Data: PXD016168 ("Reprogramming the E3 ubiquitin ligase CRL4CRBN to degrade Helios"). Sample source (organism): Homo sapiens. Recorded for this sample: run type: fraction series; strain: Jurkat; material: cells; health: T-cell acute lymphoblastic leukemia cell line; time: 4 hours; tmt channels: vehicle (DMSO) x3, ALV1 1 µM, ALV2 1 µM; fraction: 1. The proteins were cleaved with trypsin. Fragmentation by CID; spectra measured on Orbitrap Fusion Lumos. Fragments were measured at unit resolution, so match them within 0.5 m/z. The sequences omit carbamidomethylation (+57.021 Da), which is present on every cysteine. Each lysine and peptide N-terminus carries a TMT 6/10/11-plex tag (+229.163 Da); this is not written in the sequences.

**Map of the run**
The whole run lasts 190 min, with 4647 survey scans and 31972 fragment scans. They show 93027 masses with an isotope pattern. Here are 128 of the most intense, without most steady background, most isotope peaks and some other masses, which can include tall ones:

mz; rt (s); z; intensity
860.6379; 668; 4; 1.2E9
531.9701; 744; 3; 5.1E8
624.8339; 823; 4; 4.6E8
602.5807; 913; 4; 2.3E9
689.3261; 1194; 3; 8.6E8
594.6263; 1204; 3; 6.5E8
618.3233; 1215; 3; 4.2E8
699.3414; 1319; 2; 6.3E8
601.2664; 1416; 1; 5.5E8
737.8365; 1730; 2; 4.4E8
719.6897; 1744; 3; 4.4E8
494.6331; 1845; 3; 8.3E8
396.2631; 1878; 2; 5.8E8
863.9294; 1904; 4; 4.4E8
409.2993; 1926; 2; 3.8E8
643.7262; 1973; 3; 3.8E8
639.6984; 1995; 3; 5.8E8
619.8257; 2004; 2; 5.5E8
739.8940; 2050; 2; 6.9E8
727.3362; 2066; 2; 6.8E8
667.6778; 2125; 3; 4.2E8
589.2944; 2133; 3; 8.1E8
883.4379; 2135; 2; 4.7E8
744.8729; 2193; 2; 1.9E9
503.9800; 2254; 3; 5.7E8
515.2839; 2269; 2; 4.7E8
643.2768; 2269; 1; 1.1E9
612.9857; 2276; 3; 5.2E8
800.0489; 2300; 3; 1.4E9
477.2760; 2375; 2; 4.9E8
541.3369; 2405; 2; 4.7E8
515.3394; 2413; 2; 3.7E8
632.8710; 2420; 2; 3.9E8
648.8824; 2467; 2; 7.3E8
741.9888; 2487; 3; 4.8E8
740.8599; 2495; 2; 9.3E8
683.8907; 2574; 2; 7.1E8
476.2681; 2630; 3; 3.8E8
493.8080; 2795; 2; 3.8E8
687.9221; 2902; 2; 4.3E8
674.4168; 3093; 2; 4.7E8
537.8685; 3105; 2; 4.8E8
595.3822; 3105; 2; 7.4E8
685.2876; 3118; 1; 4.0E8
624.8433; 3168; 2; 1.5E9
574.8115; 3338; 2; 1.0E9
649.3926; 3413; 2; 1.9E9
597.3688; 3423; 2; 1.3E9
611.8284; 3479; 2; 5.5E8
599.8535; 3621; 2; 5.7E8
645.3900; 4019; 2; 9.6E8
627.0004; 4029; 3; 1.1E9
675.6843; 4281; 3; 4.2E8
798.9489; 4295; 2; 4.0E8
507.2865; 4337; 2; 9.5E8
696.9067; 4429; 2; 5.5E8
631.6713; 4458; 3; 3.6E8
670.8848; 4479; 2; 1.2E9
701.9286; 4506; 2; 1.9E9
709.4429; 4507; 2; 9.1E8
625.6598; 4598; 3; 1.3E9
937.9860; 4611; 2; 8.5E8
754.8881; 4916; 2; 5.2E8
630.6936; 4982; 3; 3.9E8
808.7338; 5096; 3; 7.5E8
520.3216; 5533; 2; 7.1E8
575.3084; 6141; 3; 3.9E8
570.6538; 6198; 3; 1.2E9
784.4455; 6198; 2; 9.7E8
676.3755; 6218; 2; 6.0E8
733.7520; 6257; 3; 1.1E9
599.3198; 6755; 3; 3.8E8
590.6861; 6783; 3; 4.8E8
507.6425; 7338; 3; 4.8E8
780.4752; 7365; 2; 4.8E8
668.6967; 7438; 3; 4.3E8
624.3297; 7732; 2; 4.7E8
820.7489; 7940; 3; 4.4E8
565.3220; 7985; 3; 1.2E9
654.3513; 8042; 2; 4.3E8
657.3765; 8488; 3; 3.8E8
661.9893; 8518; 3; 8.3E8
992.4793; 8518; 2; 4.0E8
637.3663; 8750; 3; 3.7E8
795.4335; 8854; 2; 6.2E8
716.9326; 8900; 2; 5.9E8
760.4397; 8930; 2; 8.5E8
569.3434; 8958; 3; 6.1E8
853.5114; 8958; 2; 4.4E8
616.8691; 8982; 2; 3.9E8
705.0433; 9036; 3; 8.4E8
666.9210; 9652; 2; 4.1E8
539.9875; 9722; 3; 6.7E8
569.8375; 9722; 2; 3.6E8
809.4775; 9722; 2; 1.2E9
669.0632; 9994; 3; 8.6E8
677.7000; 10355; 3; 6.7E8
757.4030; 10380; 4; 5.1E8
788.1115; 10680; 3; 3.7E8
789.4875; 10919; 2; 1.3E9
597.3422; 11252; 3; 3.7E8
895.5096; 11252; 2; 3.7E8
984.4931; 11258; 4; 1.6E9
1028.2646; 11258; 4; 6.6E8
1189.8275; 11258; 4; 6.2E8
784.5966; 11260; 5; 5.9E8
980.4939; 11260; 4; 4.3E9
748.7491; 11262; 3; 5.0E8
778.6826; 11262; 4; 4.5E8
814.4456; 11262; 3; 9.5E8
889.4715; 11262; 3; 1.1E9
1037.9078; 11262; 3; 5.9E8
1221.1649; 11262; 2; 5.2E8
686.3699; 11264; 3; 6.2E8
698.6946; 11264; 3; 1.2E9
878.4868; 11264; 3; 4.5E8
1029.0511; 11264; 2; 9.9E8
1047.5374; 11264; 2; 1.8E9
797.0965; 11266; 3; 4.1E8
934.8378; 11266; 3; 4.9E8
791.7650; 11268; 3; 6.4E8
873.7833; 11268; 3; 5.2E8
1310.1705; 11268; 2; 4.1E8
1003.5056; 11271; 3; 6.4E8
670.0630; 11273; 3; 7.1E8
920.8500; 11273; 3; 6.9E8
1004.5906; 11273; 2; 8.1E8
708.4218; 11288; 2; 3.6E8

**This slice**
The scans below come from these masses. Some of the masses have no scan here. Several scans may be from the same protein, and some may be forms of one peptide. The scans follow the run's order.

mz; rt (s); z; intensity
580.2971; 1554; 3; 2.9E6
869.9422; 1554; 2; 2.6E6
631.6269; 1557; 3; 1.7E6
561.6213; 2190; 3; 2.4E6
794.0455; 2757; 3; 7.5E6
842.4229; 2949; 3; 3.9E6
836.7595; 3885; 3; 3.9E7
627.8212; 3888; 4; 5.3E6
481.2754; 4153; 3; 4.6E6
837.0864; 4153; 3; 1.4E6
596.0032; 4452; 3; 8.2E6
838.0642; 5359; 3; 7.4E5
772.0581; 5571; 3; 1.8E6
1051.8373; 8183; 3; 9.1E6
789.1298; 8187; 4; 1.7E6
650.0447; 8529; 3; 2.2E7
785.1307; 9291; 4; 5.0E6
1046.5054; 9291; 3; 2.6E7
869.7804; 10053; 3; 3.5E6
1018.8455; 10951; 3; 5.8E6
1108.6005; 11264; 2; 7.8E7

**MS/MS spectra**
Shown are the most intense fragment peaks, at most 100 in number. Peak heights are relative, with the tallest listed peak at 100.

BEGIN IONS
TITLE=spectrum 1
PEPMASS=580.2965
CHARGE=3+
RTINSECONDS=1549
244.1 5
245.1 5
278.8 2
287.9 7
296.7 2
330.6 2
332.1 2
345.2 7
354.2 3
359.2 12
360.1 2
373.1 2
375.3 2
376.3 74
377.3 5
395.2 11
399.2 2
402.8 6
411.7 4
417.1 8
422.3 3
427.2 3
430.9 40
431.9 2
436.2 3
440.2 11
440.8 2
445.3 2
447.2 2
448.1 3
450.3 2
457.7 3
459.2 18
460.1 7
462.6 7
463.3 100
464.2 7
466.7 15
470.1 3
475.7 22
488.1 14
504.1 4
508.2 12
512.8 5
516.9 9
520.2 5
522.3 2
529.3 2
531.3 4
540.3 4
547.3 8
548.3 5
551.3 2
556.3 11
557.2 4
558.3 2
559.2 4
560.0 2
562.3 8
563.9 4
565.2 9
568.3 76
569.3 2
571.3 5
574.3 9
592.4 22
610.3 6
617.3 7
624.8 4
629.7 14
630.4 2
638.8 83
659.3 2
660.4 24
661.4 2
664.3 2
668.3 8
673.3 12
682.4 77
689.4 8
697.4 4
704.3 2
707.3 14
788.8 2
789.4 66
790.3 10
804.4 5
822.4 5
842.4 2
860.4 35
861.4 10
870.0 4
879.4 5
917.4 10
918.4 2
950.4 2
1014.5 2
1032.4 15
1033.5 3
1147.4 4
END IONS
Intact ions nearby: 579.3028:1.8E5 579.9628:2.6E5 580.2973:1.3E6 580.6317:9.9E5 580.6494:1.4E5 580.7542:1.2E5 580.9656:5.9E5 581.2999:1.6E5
Matched peaks:
* 376.3 = y1+
* 463.3 = y2+
* 592.4 = y3+
* 707.3 = y4+
* 354.2 = y4++
* 822.4 = y5+
* 411.7 = y5++
* 879.4 = y6+
* 440.2 = y6++
* 950.4 = y7+
* 475.7 = y7++
* 540.3 = y8++
* 547.3 = b3+
* 660.4 = b4+
* 789.4 = b5+
* 395.2 = b5++
* 860.4 = b6+
* 430.9 = b6++
* 917.4 = b7+
* 459.2 = b7++
* 1032.4 = b8+
* 516.9 = b8++
* 1147.4 = b9+
* 638.8 = b10++
* 682.4 = b11++
* 359.2 = y1-NH3+
* 445.3 = y2-H2O+
* 689.4 = y4-H2O+
* 804.4 = y5-H2O+
* 466.7 = y7-H2O++
* 1014.5 = b8-H2O+
* 565.2 = b9-H2O++
* 629.7 = b10-H2O++
* 673.3 = b11-H2O++
* 360.1 = y1-NH3+ M+1
* 377.3 = y1+ M+1
* 464.2 = y2+ M+1
* 661.4 = b4+ M+1
* 790.3 = b5+ M+1
* 861.4 = b6+ M+1
* 918.4 = b7+ M+1
* 1033.5 = b8+ M+1
Interpretation: TESLEAGDDESK (confidence 0.99)

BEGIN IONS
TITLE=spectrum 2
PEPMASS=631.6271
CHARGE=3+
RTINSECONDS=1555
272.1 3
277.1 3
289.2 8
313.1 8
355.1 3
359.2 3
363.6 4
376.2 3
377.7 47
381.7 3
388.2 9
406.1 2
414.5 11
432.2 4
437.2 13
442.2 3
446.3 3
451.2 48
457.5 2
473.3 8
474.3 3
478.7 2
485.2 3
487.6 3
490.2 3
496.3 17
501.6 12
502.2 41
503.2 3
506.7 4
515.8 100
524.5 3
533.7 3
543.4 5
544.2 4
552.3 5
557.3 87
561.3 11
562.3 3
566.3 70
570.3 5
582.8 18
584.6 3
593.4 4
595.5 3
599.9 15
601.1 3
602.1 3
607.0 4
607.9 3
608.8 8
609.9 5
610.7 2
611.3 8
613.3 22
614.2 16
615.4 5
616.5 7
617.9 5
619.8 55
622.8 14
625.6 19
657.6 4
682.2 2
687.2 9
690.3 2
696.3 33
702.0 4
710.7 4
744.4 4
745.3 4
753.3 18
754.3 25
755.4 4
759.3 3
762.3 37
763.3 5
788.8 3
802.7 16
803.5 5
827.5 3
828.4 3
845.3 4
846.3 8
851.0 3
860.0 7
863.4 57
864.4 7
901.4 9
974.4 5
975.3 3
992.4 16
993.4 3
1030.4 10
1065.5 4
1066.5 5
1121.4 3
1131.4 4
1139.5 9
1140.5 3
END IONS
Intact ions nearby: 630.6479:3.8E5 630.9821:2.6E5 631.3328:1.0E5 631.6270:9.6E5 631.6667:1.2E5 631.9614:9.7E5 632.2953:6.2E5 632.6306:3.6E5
Matched peaks:
* 289.2 = y2+
* 388.2 = y3+
* 502.2 = y4+
* 762.3 = y6+
* 381.7 = y6++
* 863.4 = y7+
* 432.2 = y7++
* 992.4 = y8+
* 1139.5 = y9+
* 570.3 = y9++
* 359.2 = b1+
* 496.3 = b2+
* 313.1 = b3++
* 754.3 = b4+
* 377.7 = b4++
* 901.4 = b5+
* 451.2 = b5++
* 1030.4 = b6+
* 515.8 = b6++
* 1131.4 = b7+
* 566.3 = b7++
* 696.3 = b9++
* 753.3 = b10++
* 802.7 = b11++
* 272.1 = y2-NH3+
* 485.2 = y4-NH3+
* 613.3 = y5-H2O+
* 846.3 = y7-NH3+
* 561.3 = y9-H2O++
* 557.3 = b7-H2O++
* 622.8 = b8-H2O++
* 687.2 = b9-H2O++
* 503.2 = y4+ M+1
* 755.4 = b4+ M+1
* 763.3 = y6+ M+1
* 864.4 = y7+ M+1
* 993.4 = y8+ M+1
* 1140.5 = y9+ M+1
Interpretation: EHEEFETMENVNR (confidence 0.99)

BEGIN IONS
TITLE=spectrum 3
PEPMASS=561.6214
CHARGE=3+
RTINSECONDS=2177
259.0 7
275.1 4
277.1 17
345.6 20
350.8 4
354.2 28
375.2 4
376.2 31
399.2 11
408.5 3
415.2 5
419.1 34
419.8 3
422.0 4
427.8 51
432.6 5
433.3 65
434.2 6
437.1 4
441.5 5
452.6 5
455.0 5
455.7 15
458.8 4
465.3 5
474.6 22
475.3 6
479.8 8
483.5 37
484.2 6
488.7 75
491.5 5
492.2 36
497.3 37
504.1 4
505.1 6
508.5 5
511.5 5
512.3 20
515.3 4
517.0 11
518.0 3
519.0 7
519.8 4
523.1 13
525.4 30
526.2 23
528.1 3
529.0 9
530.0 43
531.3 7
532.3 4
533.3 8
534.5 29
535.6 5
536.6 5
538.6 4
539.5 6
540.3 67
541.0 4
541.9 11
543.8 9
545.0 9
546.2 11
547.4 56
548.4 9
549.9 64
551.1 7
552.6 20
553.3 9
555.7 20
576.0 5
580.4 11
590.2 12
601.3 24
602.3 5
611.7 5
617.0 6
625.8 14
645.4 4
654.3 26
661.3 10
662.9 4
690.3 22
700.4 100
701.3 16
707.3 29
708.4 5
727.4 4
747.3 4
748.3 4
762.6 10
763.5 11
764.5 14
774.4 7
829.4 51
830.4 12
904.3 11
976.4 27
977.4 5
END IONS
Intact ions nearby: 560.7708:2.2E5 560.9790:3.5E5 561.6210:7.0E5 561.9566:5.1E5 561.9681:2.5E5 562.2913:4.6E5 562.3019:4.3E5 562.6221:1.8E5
Matched peaks:
* 376.2 = y1+
* 433.3 = y2+
* 547.4 = y3+
* 707.3 = y4+
* 354.2 = y4++
* 427.8 = y5++
* 492.2 = y6++
* 541.9 = y7++
* 662.9 = y9++
* 601.3 = b3+
* 700.4 = b4+
* 829.4 = b5+
* 976.4 = b6+
* 488.7 = b6++
* 625.8 = b8++
* 690.3 = y4-NH3+
* 555.7 = precursor-H2O+++
* 434.2 = y2+ M+1
* 548.4 = y3+ M+1
* 602.3 = b3+ M+1
* 701.3 = b4+ M+1
* 708.4 = y4+ M+1
* 830.4 = b5+ M+1
* 977.4 = b6+ M+1
Interpretation: EELVEM[+15.9949]CNGK (confidence 0.99)

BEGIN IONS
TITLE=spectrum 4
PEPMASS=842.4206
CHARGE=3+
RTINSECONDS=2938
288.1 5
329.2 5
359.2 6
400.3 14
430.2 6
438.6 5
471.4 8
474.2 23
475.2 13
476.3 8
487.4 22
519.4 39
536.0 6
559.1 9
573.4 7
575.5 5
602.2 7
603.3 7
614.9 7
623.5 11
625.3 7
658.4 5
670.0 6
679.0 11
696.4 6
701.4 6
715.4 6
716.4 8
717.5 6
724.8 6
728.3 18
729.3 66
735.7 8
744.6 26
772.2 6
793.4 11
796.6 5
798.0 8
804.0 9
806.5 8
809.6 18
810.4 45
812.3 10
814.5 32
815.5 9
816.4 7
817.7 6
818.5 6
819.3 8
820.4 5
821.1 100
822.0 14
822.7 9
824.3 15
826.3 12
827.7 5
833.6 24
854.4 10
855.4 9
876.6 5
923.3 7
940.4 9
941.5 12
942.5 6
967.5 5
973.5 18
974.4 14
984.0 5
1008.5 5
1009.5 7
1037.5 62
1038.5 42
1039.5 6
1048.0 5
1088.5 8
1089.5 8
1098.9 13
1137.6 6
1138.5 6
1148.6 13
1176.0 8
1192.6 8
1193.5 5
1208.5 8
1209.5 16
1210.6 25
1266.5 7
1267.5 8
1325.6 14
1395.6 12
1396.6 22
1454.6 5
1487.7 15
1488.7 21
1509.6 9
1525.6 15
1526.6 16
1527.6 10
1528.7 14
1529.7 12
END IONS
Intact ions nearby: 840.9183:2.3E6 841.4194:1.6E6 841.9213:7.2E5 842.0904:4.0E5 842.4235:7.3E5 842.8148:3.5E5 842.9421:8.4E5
Matched peaks:
* 559.1 = y4+
* 696.4 = y5+
* 940.4 = y7+
* 1037.5 = y8+
* 519.4 = y8++
* 1098.9 = y19++
* 329.2 = b1+
* 400.3 = b2+
* 625.3 = b4+
* 854.4 = b6+
* 941.5 = b7+
* 1088.5 = b8+
* 1488.7 = b12+
* 984.0 = b16++
* 1048.0 = b17++
* 1176.0 = b19++
* 614.9 = b10-H2O++
* 793.4 = b13++ or y13++
* 826.3 = y6-NH3+ or a6+
* 942.5 = b7+ M+1
* 1038.5 = y8+ M+1
Interpretation: VAPQNDSFGTQ[+0.9840]LPPM[+15.9949]HQQQR (confidence 0.65) / VAPQN[+0.9840]DSFGTQLPPM[+15.9949]HQQQR (confidence 0.30)

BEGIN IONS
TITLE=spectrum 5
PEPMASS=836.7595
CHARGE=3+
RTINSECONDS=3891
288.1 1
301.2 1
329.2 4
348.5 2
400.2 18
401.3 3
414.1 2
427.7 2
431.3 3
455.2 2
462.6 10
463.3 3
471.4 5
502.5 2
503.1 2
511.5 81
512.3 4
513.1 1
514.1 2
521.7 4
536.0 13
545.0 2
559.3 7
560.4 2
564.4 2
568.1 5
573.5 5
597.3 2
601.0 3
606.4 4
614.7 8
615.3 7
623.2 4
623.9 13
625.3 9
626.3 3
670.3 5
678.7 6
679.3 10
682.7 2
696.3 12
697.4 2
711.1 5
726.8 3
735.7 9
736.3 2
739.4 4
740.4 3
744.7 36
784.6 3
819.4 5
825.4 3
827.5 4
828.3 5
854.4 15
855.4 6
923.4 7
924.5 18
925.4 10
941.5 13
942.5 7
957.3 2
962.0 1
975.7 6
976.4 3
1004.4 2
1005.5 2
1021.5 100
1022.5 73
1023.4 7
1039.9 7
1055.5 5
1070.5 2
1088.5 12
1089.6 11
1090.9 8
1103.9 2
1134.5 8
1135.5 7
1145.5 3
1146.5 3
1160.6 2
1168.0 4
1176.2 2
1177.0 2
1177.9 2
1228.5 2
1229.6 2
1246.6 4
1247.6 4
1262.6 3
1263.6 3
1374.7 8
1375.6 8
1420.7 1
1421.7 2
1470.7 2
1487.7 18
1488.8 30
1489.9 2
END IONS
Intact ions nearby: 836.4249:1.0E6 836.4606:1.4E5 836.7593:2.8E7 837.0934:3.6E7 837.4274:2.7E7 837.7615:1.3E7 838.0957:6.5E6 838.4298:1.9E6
Matched peaks:
* 431.3 = y3+
* 559.3 = y4+
* 696.3 = y5+
* 827.5 = y6+
* 924.5 = y7+
* 462.6 = y7++
* 1021.5 = y8+
* 511.5 = y8++
* 1134.5 = y9+
* 1262.6 = y10+
* 1420.7 = y12+
* 329.2 = b1+
* 400.2 = b2+
* 625.3 = b4+
* 739.4 = b5+
* 854.4 = b6+
* 941.5 = b7+
* 1088.5 = b8+
* 1145.5 = b9+
* 1246.6 = b10+
* 623.9 = b10++
* 1374.7 = b11+
* 1487.7 = b12+
* 744.7 = b12++
* 975.7 = b16++
* 923.4 = b7-H2O+
* 1070.5 = b8-H2O+
* 1470.7 = b12-NH3+
* 401.3 = b2+ M+1
* 560.4 = y4+ M+1
* 626.3 = b4+ M+1
* 697.4 = y5+ M+1
* 855.4 = b6+ M+1
* 925.4 = y7+ M+1
* 1022.5 = y8+ M+1
* 1135.5 = y9+ M+1
* 1263.6 = y10+ M+1
* 1375.6 = b11+ M+1
Interpretation: VAPQNDSFGTQLPPMHQQQR (confidence 0.99)

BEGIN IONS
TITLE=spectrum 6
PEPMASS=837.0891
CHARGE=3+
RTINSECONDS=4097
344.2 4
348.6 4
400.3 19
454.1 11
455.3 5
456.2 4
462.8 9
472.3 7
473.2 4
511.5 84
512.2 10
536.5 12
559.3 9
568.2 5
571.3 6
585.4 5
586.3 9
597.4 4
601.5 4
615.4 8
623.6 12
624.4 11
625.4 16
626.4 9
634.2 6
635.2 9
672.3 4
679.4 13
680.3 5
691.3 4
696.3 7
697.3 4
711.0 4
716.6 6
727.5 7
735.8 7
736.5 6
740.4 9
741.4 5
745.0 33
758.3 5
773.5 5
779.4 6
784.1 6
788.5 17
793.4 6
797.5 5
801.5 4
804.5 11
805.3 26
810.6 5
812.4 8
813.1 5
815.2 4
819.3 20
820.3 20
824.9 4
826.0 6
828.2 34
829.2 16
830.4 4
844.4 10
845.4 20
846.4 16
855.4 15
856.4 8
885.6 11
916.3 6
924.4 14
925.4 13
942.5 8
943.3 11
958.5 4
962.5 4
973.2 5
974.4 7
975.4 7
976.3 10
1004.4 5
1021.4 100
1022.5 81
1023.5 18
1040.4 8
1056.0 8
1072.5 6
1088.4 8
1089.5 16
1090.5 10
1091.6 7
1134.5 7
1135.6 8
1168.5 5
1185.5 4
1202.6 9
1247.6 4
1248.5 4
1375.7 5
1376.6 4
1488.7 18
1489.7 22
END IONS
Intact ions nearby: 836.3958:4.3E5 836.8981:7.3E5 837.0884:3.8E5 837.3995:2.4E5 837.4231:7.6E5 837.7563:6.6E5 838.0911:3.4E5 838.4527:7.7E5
Compared with scan 5, this peptide measures about 0.99 Da heavier. The peaks in common include that scan's b12++, y4+, y5+, y7+, y7++, y8+, y8++ and y9+.
Matched peaks:
* 559.3 = y4+
* 696.3 = y5+
* 348.6 = y5++
* 924.4 = y7+
* 462.8 = y7++
* 1021.4 = y8+
* 511.5 = y8++
* 1134.5 = y9+
* 711.0 = y12++
* 828.2 = y14++
* 885.6 = y15++
* 943.3 = y16++
* 400.3 = b2+
* 625.4 = b4+
* 740.4 = b5+
* 855.4 = b6+
* 942.5 = b7+
* 1089.5 = b8+
* 1247.6 = b10+
* 1375.7 = b11+
* 1488.7 = b12+
* 745.0 = b12++
* 793.4 = b13++
* 976.3 = b16++
* 1004.4 = y8-NH3+
* 1072.5 = b8-NH3+
* 615.4 = b10-H2O++
* 597.4 = a4+
* 626.4 = b4+ M+1
* 741.4 = b5+ M+1
* 856.4 = b6+ M+1
* 1022.5 = y8+ M+1
* 1090.5 = b8+ M+1
* 1248.5 = b10+ M+1
* 1376.6 = b11+ M+1
Interpretation: VAPQN[+0.9840]DSFGTQLPPMHQQQR (confidence 0.90) / VAPQ[+0.9840]NDSFGTQLPPMHQQQR (confidence 0.10)

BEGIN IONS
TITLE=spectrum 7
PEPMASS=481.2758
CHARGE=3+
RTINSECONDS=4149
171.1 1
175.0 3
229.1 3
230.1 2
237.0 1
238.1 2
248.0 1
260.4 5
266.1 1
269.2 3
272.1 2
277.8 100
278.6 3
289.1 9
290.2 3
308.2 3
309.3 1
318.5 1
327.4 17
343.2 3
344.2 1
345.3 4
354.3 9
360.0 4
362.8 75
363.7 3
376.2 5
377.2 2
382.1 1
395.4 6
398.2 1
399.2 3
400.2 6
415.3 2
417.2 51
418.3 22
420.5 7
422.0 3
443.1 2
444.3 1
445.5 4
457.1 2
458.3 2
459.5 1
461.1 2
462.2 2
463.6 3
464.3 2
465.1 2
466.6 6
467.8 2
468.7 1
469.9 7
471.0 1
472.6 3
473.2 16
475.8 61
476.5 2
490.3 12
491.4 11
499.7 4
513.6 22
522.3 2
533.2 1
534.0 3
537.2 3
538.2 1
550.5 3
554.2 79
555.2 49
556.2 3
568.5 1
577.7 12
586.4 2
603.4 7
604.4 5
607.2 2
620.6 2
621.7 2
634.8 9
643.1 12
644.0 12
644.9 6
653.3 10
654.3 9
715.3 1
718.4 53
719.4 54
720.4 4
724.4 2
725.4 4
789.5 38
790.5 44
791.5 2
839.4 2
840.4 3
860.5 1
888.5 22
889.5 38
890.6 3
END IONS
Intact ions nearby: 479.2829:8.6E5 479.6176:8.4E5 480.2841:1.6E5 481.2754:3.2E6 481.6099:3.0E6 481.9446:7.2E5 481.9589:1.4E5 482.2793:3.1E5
Matched peaks:
* 175.0 = y1+
* 289.1 = y2+
* 417.2 = y3+
* 554.2 = y4+
* 277.8 = y4++
* 653.3 = y5+
* 327.4 = y5++
* 724.4 = y6+
* 362.8 = y6++
* 343.2 = b1+
* 490.3 = b2+
* 603.4 = b3+
* 718.4 = b4+
* 789.5 = b5+
* 888.5 = b6+
* 513.6 = b7++
* 577.7 = b8++
* 634.8 = b9++
* 272.1 = y2-NH3+
* 399.2 = y3-H2O+
* 400.2 = y3-NH3+
* 537.2 = y4-NH3+
* 538.2 = y4-NH3+ M+1
Interpretation: LFLDAVHQNR (confidence 0.99)

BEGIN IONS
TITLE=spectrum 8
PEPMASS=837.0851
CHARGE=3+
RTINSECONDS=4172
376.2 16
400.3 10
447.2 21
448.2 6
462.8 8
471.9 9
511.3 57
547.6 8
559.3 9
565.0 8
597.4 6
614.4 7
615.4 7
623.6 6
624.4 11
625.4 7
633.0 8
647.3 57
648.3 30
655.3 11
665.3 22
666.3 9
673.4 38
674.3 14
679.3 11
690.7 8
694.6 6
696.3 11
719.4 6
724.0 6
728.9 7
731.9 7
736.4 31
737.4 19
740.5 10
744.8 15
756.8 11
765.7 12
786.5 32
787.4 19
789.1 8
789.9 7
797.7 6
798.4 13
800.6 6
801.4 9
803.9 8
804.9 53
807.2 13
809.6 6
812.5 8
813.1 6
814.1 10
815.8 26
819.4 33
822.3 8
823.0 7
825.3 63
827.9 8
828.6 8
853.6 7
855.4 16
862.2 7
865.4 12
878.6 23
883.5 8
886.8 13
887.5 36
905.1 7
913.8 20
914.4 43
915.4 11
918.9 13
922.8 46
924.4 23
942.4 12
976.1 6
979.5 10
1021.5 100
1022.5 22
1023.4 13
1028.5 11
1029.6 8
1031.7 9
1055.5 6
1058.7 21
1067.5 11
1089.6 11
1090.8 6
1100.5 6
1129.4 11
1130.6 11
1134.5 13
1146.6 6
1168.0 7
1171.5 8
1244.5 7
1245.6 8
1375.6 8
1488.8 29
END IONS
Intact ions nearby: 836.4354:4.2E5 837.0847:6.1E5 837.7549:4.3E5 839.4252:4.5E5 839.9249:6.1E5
Same precursor as scan 6. Shared peaks include scan 6's b16++, y4+, y5+, y7+, y8+, y8++, y9+ and y14++.
Matched peaks:
* 559.3 = y4+
* 696.3 = y5+
* 924.4 = y7+
* 1021.5 = y8+
* 511.3 = y8++
* 1134.5 = y9+
* 827.9 = y14++
* 1055.5 = y18++
* 400.3 = b2+
* 740.5 = b5+
* 855.4 = b6+
* 942.4 = b7+
* 1089.6 = b8+
* 1146.6 = b9+
* 624.4 = b10++
* 1375.6 = b11+
* 1488.8 = b12+
* 744.8 = b12++
* 976.1 = b16++
* 1168.0 = b19++
* 1245.6 = y10-NH3+
* 615.4 = b10-H2O++
* 597.4 = a4+
* 679.3 = y5-NH3+ or b11-H2O++
* 1022.5 = y8+ M+1
* 1090.8 = b8+ M+1
Interpretation: VAPQN[+0.9840]DSFGTQLPPMHQQQR (confidence 0.95) / VAPQ[+0.9840]NDSFGTQLPPMHQQQR (confidence 0.05)

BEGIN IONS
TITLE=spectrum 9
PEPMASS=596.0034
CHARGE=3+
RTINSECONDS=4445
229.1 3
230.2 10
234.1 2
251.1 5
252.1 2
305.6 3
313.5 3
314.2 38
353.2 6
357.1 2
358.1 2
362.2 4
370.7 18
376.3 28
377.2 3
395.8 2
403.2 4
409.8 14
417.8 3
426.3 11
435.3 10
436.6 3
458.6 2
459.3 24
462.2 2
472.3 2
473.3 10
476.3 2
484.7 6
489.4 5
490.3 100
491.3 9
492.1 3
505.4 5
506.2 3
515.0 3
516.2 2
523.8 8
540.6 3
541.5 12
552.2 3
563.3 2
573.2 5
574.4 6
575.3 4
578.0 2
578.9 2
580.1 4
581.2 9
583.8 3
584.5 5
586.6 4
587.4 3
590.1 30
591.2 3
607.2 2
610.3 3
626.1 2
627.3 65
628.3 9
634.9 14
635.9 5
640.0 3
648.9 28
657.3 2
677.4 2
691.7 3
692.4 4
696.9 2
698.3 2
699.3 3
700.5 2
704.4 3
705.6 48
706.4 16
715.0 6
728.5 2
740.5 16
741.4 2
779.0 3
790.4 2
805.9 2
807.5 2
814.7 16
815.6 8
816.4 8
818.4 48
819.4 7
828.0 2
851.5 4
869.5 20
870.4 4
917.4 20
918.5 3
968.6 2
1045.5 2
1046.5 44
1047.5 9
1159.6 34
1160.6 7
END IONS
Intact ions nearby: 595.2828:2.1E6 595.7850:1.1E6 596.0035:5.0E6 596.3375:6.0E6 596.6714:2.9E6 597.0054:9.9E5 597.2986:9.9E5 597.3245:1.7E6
Matched peaks:
* 376.3 = y1+
* 490.3 = y2+
* 627.3 = y3+
* 314.2 = y3++
* 740.5 = y4+
* 370.7 = y4++
* 869.5 = y5+
* 435.3 = y5++
* 968.6 = y6+
* 484.7 = y6++
* 541.5 = y7++
* 728.5 = y10++
* 462.2 = b2+
* 818.4 = b5+
* 409.8 = b5++
* 917.4 = b6+
* 459.3 = b6++
* 1046.5 = b7+
* 523.8 = b7++
* 1159.6 = b8+
* 648.9 = b9++
* 705.6 = b10++
* 473.3 = y2-NH3+
* 610.3 = y3-NH3+
* 426.3 = y5-H2O++
* 573.2 = b3-H2O+
* 563.3 = a3+
* 377.2 = y1+ M+1
* 491.3 = y2+ M+1
* 628.3 = y3+ M+1
* 741.4 = y4+ M+1
* 819.4 = b5+ M+1
* 870.4 = y5+ M+1
* 918.5 = b6+ M+1
* 1047.5 = b7+ M+1
* 1160.6 = b8+ M+1
Interpretation: TMENLVELHNK (confidence 0.99)

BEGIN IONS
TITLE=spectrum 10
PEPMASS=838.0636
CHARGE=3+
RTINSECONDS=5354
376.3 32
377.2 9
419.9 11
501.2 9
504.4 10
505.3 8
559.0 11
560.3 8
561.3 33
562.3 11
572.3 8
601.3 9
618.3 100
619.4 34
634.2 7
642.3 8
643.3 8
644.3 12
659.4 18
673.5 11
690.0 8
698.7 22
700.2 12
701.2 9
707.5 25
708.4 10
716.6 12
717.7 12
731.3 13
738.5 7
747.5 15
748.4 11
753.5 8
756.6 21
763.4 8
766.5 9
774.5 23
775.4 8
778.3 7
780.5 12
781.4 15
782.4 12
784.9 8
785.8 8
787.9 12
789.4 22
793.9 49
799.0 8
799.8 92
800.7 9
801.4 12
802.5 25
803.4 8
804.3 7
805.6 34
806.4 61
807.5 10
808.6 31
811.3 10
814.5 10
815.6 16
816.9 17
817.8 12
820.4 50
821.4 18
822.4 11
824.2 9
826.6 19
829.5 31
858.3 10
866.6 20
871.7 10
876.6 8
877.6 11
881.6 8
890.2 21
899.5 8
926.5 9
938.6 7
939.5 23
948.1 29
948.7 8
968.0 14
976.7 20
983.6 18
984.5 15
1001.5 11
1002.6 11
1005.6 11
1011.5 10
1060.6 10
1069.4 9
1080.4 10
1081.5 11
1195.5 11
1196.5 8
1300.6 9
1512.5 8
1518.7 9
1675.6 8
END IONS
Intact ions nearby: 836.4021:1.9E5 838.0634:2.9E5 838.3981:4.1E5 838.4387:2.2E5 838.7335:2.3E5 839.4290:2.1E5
Matched peaks: no assignments
Interpretation: no confident match

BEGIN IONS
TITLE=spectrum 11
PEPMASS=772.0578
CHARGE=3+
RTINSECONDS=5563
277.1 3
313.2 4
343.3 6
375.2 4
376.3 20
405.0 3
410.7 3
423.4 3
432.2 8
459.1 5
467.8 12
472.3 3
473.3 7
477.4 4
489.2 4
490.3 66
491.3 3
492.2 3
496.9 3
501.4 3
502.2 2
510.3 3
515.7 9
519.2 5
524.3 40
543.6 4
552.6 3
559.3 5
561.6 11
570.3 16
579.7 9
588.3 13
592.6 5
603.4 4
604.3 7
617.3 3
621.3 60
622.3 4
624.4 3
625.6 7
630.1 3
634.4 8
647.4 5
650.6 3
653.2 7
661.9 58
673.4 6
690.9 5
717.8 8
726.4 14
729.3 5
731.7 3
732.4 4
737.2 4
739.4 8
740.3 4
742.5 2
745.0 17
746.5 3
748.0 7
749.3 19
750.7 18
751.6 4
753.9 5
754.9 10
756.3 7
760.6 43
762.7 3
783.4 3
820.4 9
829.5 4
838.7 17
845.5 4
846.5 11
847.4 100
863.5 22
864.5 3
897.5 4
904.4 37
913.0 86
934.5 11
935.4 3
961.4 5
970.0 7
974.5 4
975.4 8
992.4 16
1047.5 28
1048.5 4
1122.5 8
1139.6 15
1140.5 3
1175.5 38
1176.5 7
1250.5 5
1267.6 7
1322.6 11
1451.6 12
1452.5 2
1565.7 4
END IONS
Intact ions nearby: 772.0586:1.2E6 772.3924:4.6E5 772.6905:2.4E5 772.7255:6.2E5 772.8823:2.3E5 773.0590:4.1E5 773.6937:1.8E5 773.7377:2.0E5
Matched peaks:
* 376.3 = y1+
* 490.3 = y2+
* 621.3 = y3+
* 749.3 = y4+
* 375.2 = y4++
* 863.5 = y5+
* 432.2 = y5++
* 992.4 = y6+
* 1139.6 = y7+
* 570.3 = y7++
* 1267.6 = y8+
* 634.4 = y8++
* 690.9 = y9++
* 748.0 = y10++
* 343.3 = b1+
* 559.3 = b3+
* 673.4 = b4+
* 820.4 = b5+
* 934.5 = b6+
* 467.8 = b6++
* 1047.5 = b7+
* 524.3 = b7++
* 1175.5 = b8+
* 588.3 = b8++
* 1322.6 = b9+
* 661.9 = b9++
* 1451.6 = b10+
* 726.4 = b10++
* 1565.7 = b11+
* 783.4 = b11++
* 847.4 = b12++
* 913.0 = b13++
* 970.0 = b14++
* 472.3 = y2-H2O+
* 473.3 = y2-NH3+
* 603.4 = y3-H2O+
* 604.3 = y3-NH3+
* 732.4 = y4-NH3+
* 845.5 = y5-H2O+
* 974.5 = y6-H2O+
* 975.4 = y6-NH3+
* 1122.5 = y7-NH3+
* 904.4 = b13-H2O++
* 717.8 = b10-H2O++ or b10-NH3++
* 491.3 = y2+ M+1
* 622.3 = y3+ M+1
* 864.5 = y5+ M+1
* 935.4 = b6+ M+1
* 1048.5 = b7+ M+1
* 1140.5 = y7+ M+1
* 1176.5 = b8+ M+1
* 1452.5 = b10+ M+1
Interpretation: ISENM[+15.9949]NLQFENQMNK (confidence 0.99)

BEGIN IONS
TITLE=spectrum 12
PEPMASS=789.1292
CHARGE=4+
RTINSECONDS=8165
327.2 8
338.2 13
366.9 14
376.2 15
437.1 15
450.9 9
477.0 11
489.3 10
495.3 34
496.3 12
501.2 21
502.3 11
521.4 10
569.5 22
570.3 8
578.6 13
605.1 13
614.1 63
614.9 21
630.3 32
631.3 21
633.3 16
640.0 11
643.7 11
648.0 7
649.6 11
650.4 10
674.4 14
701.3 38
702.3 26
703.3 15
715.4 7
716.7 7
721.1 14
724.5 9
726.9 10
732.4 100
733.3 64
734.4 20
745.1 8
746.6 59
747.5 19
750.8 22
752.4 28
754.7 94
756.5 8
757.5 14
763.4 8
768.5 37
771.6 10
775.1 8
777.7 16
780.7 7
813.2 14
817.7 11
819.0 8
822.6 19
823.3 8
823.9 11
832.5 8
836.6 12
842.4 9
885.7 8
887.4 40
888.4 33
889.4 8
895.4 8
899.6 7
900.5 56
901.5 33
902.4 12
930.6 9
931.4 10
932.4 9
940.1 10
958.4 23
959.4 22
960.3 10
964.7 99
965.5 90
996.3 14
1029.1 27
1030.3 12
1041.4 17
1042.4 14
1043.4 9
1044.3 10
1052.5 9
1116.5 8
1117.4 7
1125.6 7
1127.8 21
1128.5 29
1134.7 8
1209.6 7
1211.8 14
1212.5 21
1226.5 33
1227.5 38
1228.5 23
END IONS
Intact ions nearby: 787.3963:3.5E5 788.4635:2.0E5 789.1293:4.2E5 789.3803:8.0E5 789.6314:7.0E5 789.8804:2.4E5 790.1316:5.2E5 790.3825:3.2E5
Matched peaks:
* 338.2 = y2+
* 501.2 = y3+
* 630.3 = y4+
* 701.3 = y5+
* 887.4 = y6+
* 958.4 = y7+
* 1116.5 = y9+
* 746.6 = y12++
* 964.7 = y17++
* 1127.8 = y21++
* 633.3 = b4+
* 732.4 = b5+
* 900.5 = b7+
* 1226.5 = b11+
* 1227.5 = b23++
* 715.4 = b5-NH3+
* 1209.6 = b11-NH3+
* 901.5 = b7+ M+1
* 1117.4 = y9+ M+1
Interpretation: M[+15.9949]GQAVPAPTGAPPGGQPDYSAAWAEYYR (confidence 0.99)

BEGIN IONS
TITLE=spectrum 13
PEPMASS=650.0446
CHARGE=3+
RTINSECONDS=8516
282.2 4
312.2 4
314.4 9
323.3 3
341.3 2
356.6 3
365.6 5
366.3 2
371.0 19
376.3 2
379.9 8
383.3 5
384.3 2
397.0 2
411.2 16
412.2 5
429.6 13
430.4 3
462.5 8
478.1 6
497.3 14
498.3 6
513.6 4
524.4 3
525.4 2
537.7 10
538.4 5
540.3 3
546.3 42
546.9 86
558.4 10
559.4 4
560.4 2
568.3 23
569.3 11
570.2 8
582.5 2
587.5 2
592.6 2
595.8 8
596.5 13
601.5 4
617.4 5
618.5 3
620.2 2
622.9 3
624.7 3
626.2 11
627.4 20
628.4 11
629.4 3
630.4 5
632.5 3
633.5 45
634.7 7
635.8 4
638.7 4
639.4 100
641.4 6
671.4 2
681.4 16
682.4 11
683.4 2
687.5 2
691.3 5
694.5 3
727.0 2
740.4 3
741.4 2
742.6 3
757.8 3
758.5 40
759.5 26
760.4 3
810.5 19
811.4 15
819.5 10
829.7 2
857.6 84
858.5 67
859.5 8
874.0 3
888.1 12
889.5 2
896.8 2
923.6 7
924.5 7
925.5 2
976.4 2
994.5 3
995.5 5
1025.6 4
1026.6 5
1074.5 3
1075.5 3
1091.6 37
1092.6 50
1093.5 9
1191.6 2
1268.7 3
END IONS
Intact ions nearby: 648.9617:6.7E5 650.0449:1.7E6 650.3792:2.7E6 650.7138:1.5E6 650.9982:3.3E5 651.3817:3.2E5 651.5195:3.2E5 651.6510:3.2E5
Matched peaks:
* 312.2 = y2+
* 383.3 = y3+
* 497.3 = y4+
* 568.3 = y5+
* 681.4 = y6+
* 810.5 = y7+
* 923.6 = y8+
* 994.5 = y9+
* 1091.6 = y10+
* 546.3 = y10++
* 558.4 = b3+
* 758.5 = b5+
* 379.9 = b5++
* 857.6 = b6+
* 1025.6 = b8+
* 540.3 = b3-H2O+
* 627.4 = b4-H2O+
* 740.4 = b5-H2O+
* 559.4 = b3+ M+1
* 569.3 = y5+ M+1
Interpretation: SIQSIVPALEIANAHR (confidence 0.99)

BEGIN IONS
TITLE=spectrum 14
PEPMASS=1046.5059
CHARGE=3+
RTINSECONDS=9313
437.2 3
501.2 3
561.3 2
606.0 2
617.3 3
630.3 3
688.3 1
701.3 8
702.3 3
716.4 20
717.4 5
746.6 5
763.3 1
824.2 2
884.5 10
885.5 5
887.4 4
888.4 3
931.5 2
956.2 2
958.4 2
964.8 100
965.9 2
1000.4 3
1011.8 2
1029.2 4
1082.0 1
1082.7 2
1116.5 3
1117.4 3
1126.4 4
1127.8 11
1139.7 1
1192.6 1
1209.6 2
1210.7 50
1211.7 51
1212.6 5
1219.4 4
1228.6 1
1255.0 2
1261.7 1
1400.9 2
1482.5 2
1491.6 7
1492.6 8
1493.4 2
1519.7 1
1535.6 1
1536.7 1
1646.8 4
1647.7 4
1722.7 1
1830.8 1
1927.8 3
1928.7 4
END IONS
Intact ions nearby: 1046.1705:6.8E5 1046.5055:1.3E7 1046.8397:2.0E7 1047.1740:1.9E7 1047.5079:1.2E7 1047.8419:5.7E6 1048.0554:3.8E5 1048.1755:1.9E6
Compared with scan 12, the neutral mass is about 15.99 Da lighter. Shared peaks include that scan's y4+, y5+, y6+, y7+, y9+, y12++, y17++ and y21++. Shifted by that mass: scan 12's b4+ to 617.3, b5+ to 716.4, b7+ to 884.5, b11+ to 1210.7.
Matched peaks:
* 501.2 = y3+
* 630.3 = y4+
* 701.3 = y5+
* 887.4 = y6+
* 958.4 = y7+
* 1116.5 = y9+
* 1491.6 = y12+
* 746.6 = y12++
* 1830.8 = y16+
* 1927.8 = y17+
* 964.8 = y17++
* 1127.8 = y21++
* 1211.7 = y23++
* 617.3 = b4+
* 716.4 = b5+
* 884.5 = b7+
* 1082.7 = b9+
* 1210.7 = b11+
* 1646.8 = b16+
* 702.3 = y5+ M+1
* 717.4 = b5+ M+1
* 885.5 = b7+ M+1
* 888.4 = y6+ M+1
* 1117.4 = y9+ M+1
* 1647.7 = b16+ M+1
Interpretation: MGQAVPAPTGAPPGGQPDYSAAWAEYYR (confidence 0.99)

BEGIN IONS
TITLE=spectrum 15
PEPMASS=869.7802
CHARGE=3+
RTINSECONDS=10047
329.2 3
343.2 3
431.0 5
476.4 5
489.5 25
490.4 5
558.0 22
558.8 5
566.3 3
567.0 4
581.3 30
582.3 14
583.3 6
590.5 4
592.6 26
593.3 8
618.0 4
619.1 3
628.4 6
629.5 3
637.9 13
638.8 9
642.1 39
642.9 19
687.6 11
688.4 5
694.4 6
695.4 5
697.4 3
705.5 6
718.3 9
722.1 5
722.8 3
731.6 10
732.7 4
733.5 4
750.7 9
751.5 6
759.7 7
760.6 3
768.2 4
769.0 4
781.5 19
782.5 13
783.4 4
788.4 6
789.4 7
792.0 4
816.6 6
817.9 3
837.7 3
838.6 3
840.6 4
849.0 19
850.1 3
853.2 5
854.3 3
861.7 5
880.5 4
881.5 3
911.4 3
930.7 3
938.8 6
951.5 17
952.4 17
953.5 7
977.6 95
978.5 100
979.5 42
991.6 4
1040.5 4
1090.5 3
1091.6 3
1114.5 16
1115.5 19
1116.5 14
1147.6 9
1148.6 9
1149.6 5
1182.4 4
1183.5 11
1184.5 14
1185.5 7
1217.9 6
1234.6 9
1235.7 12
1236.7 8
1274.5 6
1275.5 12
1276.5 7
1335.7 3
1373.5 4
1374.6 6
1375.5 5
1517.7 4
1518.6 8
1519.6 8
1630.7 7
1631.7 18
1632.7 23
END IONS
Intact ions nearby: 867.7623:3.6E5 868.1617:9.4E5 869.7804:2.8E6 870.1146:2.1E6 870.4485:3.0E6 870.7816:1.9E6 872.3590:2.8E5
Matched peaks:
* 581.3 = y5+
* 694.4 = y6+
* 781.5 = y7+
* 880.5 = y8+
* 977.6 = y9+
* 489.5 = y9++
* 1147.6 = y11+
* 1234.6 = y12+
* 618.0 = y12++
* 718.3 = y19+++
* 343.2 = b1+
* 628.4 = b4+
* 788.4 = b5+
* 951.5 = b6+
* 1114.5 = b7+
* 558.0 = b7++
* 1274.5 = b8+
* 637.9 = b8++
* 1373.5 = b9+
* 1517.7 = b11+
* 1630.7 = b12+
* 582.3 = y5+ M+1
* 881.5 = y8+ M+1
Interpretation: ILGDCYYCVSGLPVSLPTHAR (confidence 0.99)

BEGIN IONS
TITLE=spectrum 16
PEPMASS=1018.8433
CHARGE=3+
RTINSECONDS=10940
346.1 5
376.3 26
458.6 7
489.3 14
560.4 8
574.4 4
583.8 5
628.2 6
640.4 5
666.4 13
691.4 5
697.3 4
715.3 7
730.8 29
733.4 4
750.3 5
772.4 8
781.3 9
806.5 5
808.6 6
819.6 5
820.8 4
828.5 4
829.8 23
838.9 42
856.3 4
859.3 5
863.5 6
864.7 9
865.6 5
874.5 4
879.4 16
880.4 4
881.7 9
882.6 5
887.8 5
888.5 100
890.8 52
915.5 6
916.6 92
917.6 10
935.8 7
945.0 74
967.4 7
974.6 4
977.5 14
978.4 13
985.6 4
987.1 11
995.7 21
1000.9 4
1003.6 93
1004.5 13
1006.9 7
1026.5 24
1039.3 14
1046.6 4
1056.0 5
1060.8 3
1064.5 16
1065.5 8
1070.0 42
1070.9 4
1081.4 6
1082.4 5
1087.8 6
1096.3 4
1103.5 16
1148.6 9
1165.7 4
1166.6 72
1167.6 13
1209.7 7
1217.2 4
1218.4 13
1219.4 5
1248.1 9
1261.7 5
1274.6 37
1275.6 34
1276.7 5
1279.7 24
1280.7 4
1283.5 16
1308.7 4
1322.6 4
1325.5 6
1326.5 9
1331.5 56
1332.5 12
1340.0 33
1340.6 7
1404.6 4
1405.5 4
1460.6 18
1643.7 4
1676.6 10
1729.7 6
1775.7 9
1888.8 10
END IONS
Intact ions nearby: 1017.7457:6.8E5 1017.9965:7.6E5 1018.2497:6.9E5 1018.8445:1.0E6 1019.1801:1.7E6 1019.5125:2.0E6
Matched peaks:
* 376.3 = y1+
* 489.3 = y2+
* 560.4 = y3+
* 691.4 = y4+
* 819.6 = y5+
* 916.6 = y6+
* 1003.6 = y7+
* 1166.6 = y8+
* 583.8 = y8++
* 1279.7 = y9+
* 640.4 = y9++
* 715.3 = b4+
* 772.4 = b5+
* 859.3 = b6+
* 974.6 = b7+
* 1103.5 = b8+
* 1218.4 = b9+
* 666.4 = b10++
* 1460.6 = b11+
* 730.8 = b11++
* 781.3 = b12++
* 1676.6 = b13+
* 838.9 = b13++
* 1775.7 = b14+
* 888.5 = b14++
* 1888.8 = b15+
* 945.0 = b15++
* 1026.5 = b16++
* 1070.0 = b17++
* 1248.1 = b20++
* 1283.5 = b21++
* 1340.0 = b22++
* 985.6 = y7-H2O+
* 1148.6 = y8-H2O+
* 1261.7 = y9-H2O+
* 697.3 = b4-H2O+
* 829.8 = b13-H2O++
* 879.4 = b14-H2O++
* 1274.6 = b21-H2O++
* 1331.5 = b10+ or b22-H2O++
* 917.6 = y6+ M+1
* 1004.5 = y7+ M+1
* 1167.6 = y8+ M+1
* 1219.4 = b9+ M+1
* 1280.7 = y9+ M+1
Interpretation: LENEGSDEDIETDVLYSPQMALK (confidence 0.99)

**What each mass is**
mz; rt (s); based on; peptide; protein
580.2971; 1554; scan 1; TESLEAGDDESK; ZC3H13
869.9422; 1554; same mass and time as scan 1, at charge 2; TESLEAGDDESK; ZC3H13
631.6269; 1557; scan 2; EHEEFETMENVNR; ADCY7
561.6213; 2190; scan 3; EELVEM[+15.9949]CNGK; ZC3H13 (or a close relative)
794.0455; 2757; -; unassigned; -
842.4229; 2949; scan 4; VAPQNDSFGTQ[+0.9840]LPPM[+15.9949]HQQQR (site uncertain); a variant or close relative of FUBP1
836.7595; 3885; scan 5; VAPQNDSFGTQLPPMHQQQR; a variant or close relative of FUBP1
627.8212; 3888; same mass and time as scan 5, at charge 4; VAPQNDSFGTQLPPMHQQQR; a variant or close relative of FUBP1
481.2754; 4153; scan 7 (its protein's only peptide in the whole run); LFLDAVHQNR; USP37 (rests on one peptide)
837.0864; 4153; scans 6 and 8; VAPQN[+0.9840]DSFGTQLPPMHQQQR (site uncertain); a variant or close relative of FUBP1
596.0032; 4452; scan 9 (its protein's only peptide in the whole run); TMENLVELHNK; TULP3 (rests on one peptide)
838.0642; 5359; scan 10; unassigned; -
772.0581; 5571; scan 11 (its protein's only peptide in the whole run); ISENM[+15.9949]NLQFENQMNK; CCAR1 (rests on one peptide)
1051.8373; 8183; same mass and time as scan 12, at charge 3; M[+15.9949]GQAVPAPTGAPPGGQPDYSAAWAEYYR; FUBP1
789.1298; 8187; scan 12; M[+15.9949]GQAVPAPTGAPPGGQPDYSAAWAEYYR; FUBP1
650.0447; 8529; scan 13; SIQSIVPALEIANAHR; HSPD1
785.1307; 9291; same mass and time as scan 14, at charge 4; MGQAVPAPTGAPPGGQPDYSAAWAEYYR; FUBP1
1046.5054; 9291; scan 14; MGQAVPAPTGAPPGGQPDYSAAWAEYYR; FUBP1
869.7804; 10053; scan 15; ILGDCYYCVSGLPVSLPTHAR; ADCY7
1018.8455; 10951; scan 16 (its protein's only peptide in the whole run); LENEGSDEDIETDVLYSPQMALK; OGA (rests on one peptide)
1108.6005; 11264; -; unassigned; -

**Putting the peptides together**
- Scans 1 and 3: 2 peptides of Isoform 2 of Zinc finger CCCH domain-containing protein 13 (ZC3H13, Q5T200-2). These scans cover residues 1040-1049 and 1436-1447 of its 1564 residues. 1 of the peptides could also come from a close relative.
- Scans 2 and 15: 2 peptides of Adenylate cyclase type 7 (ADCY7, P51828). These scans cover residues 325-345 and 834-846 of its 1080 residues.
- Scans 4, 5, 6, 8, 12 and 14: 2 peptides of Far upstream element-binding protein 1 (FUBP1, Q96AE4) or of its close relatives.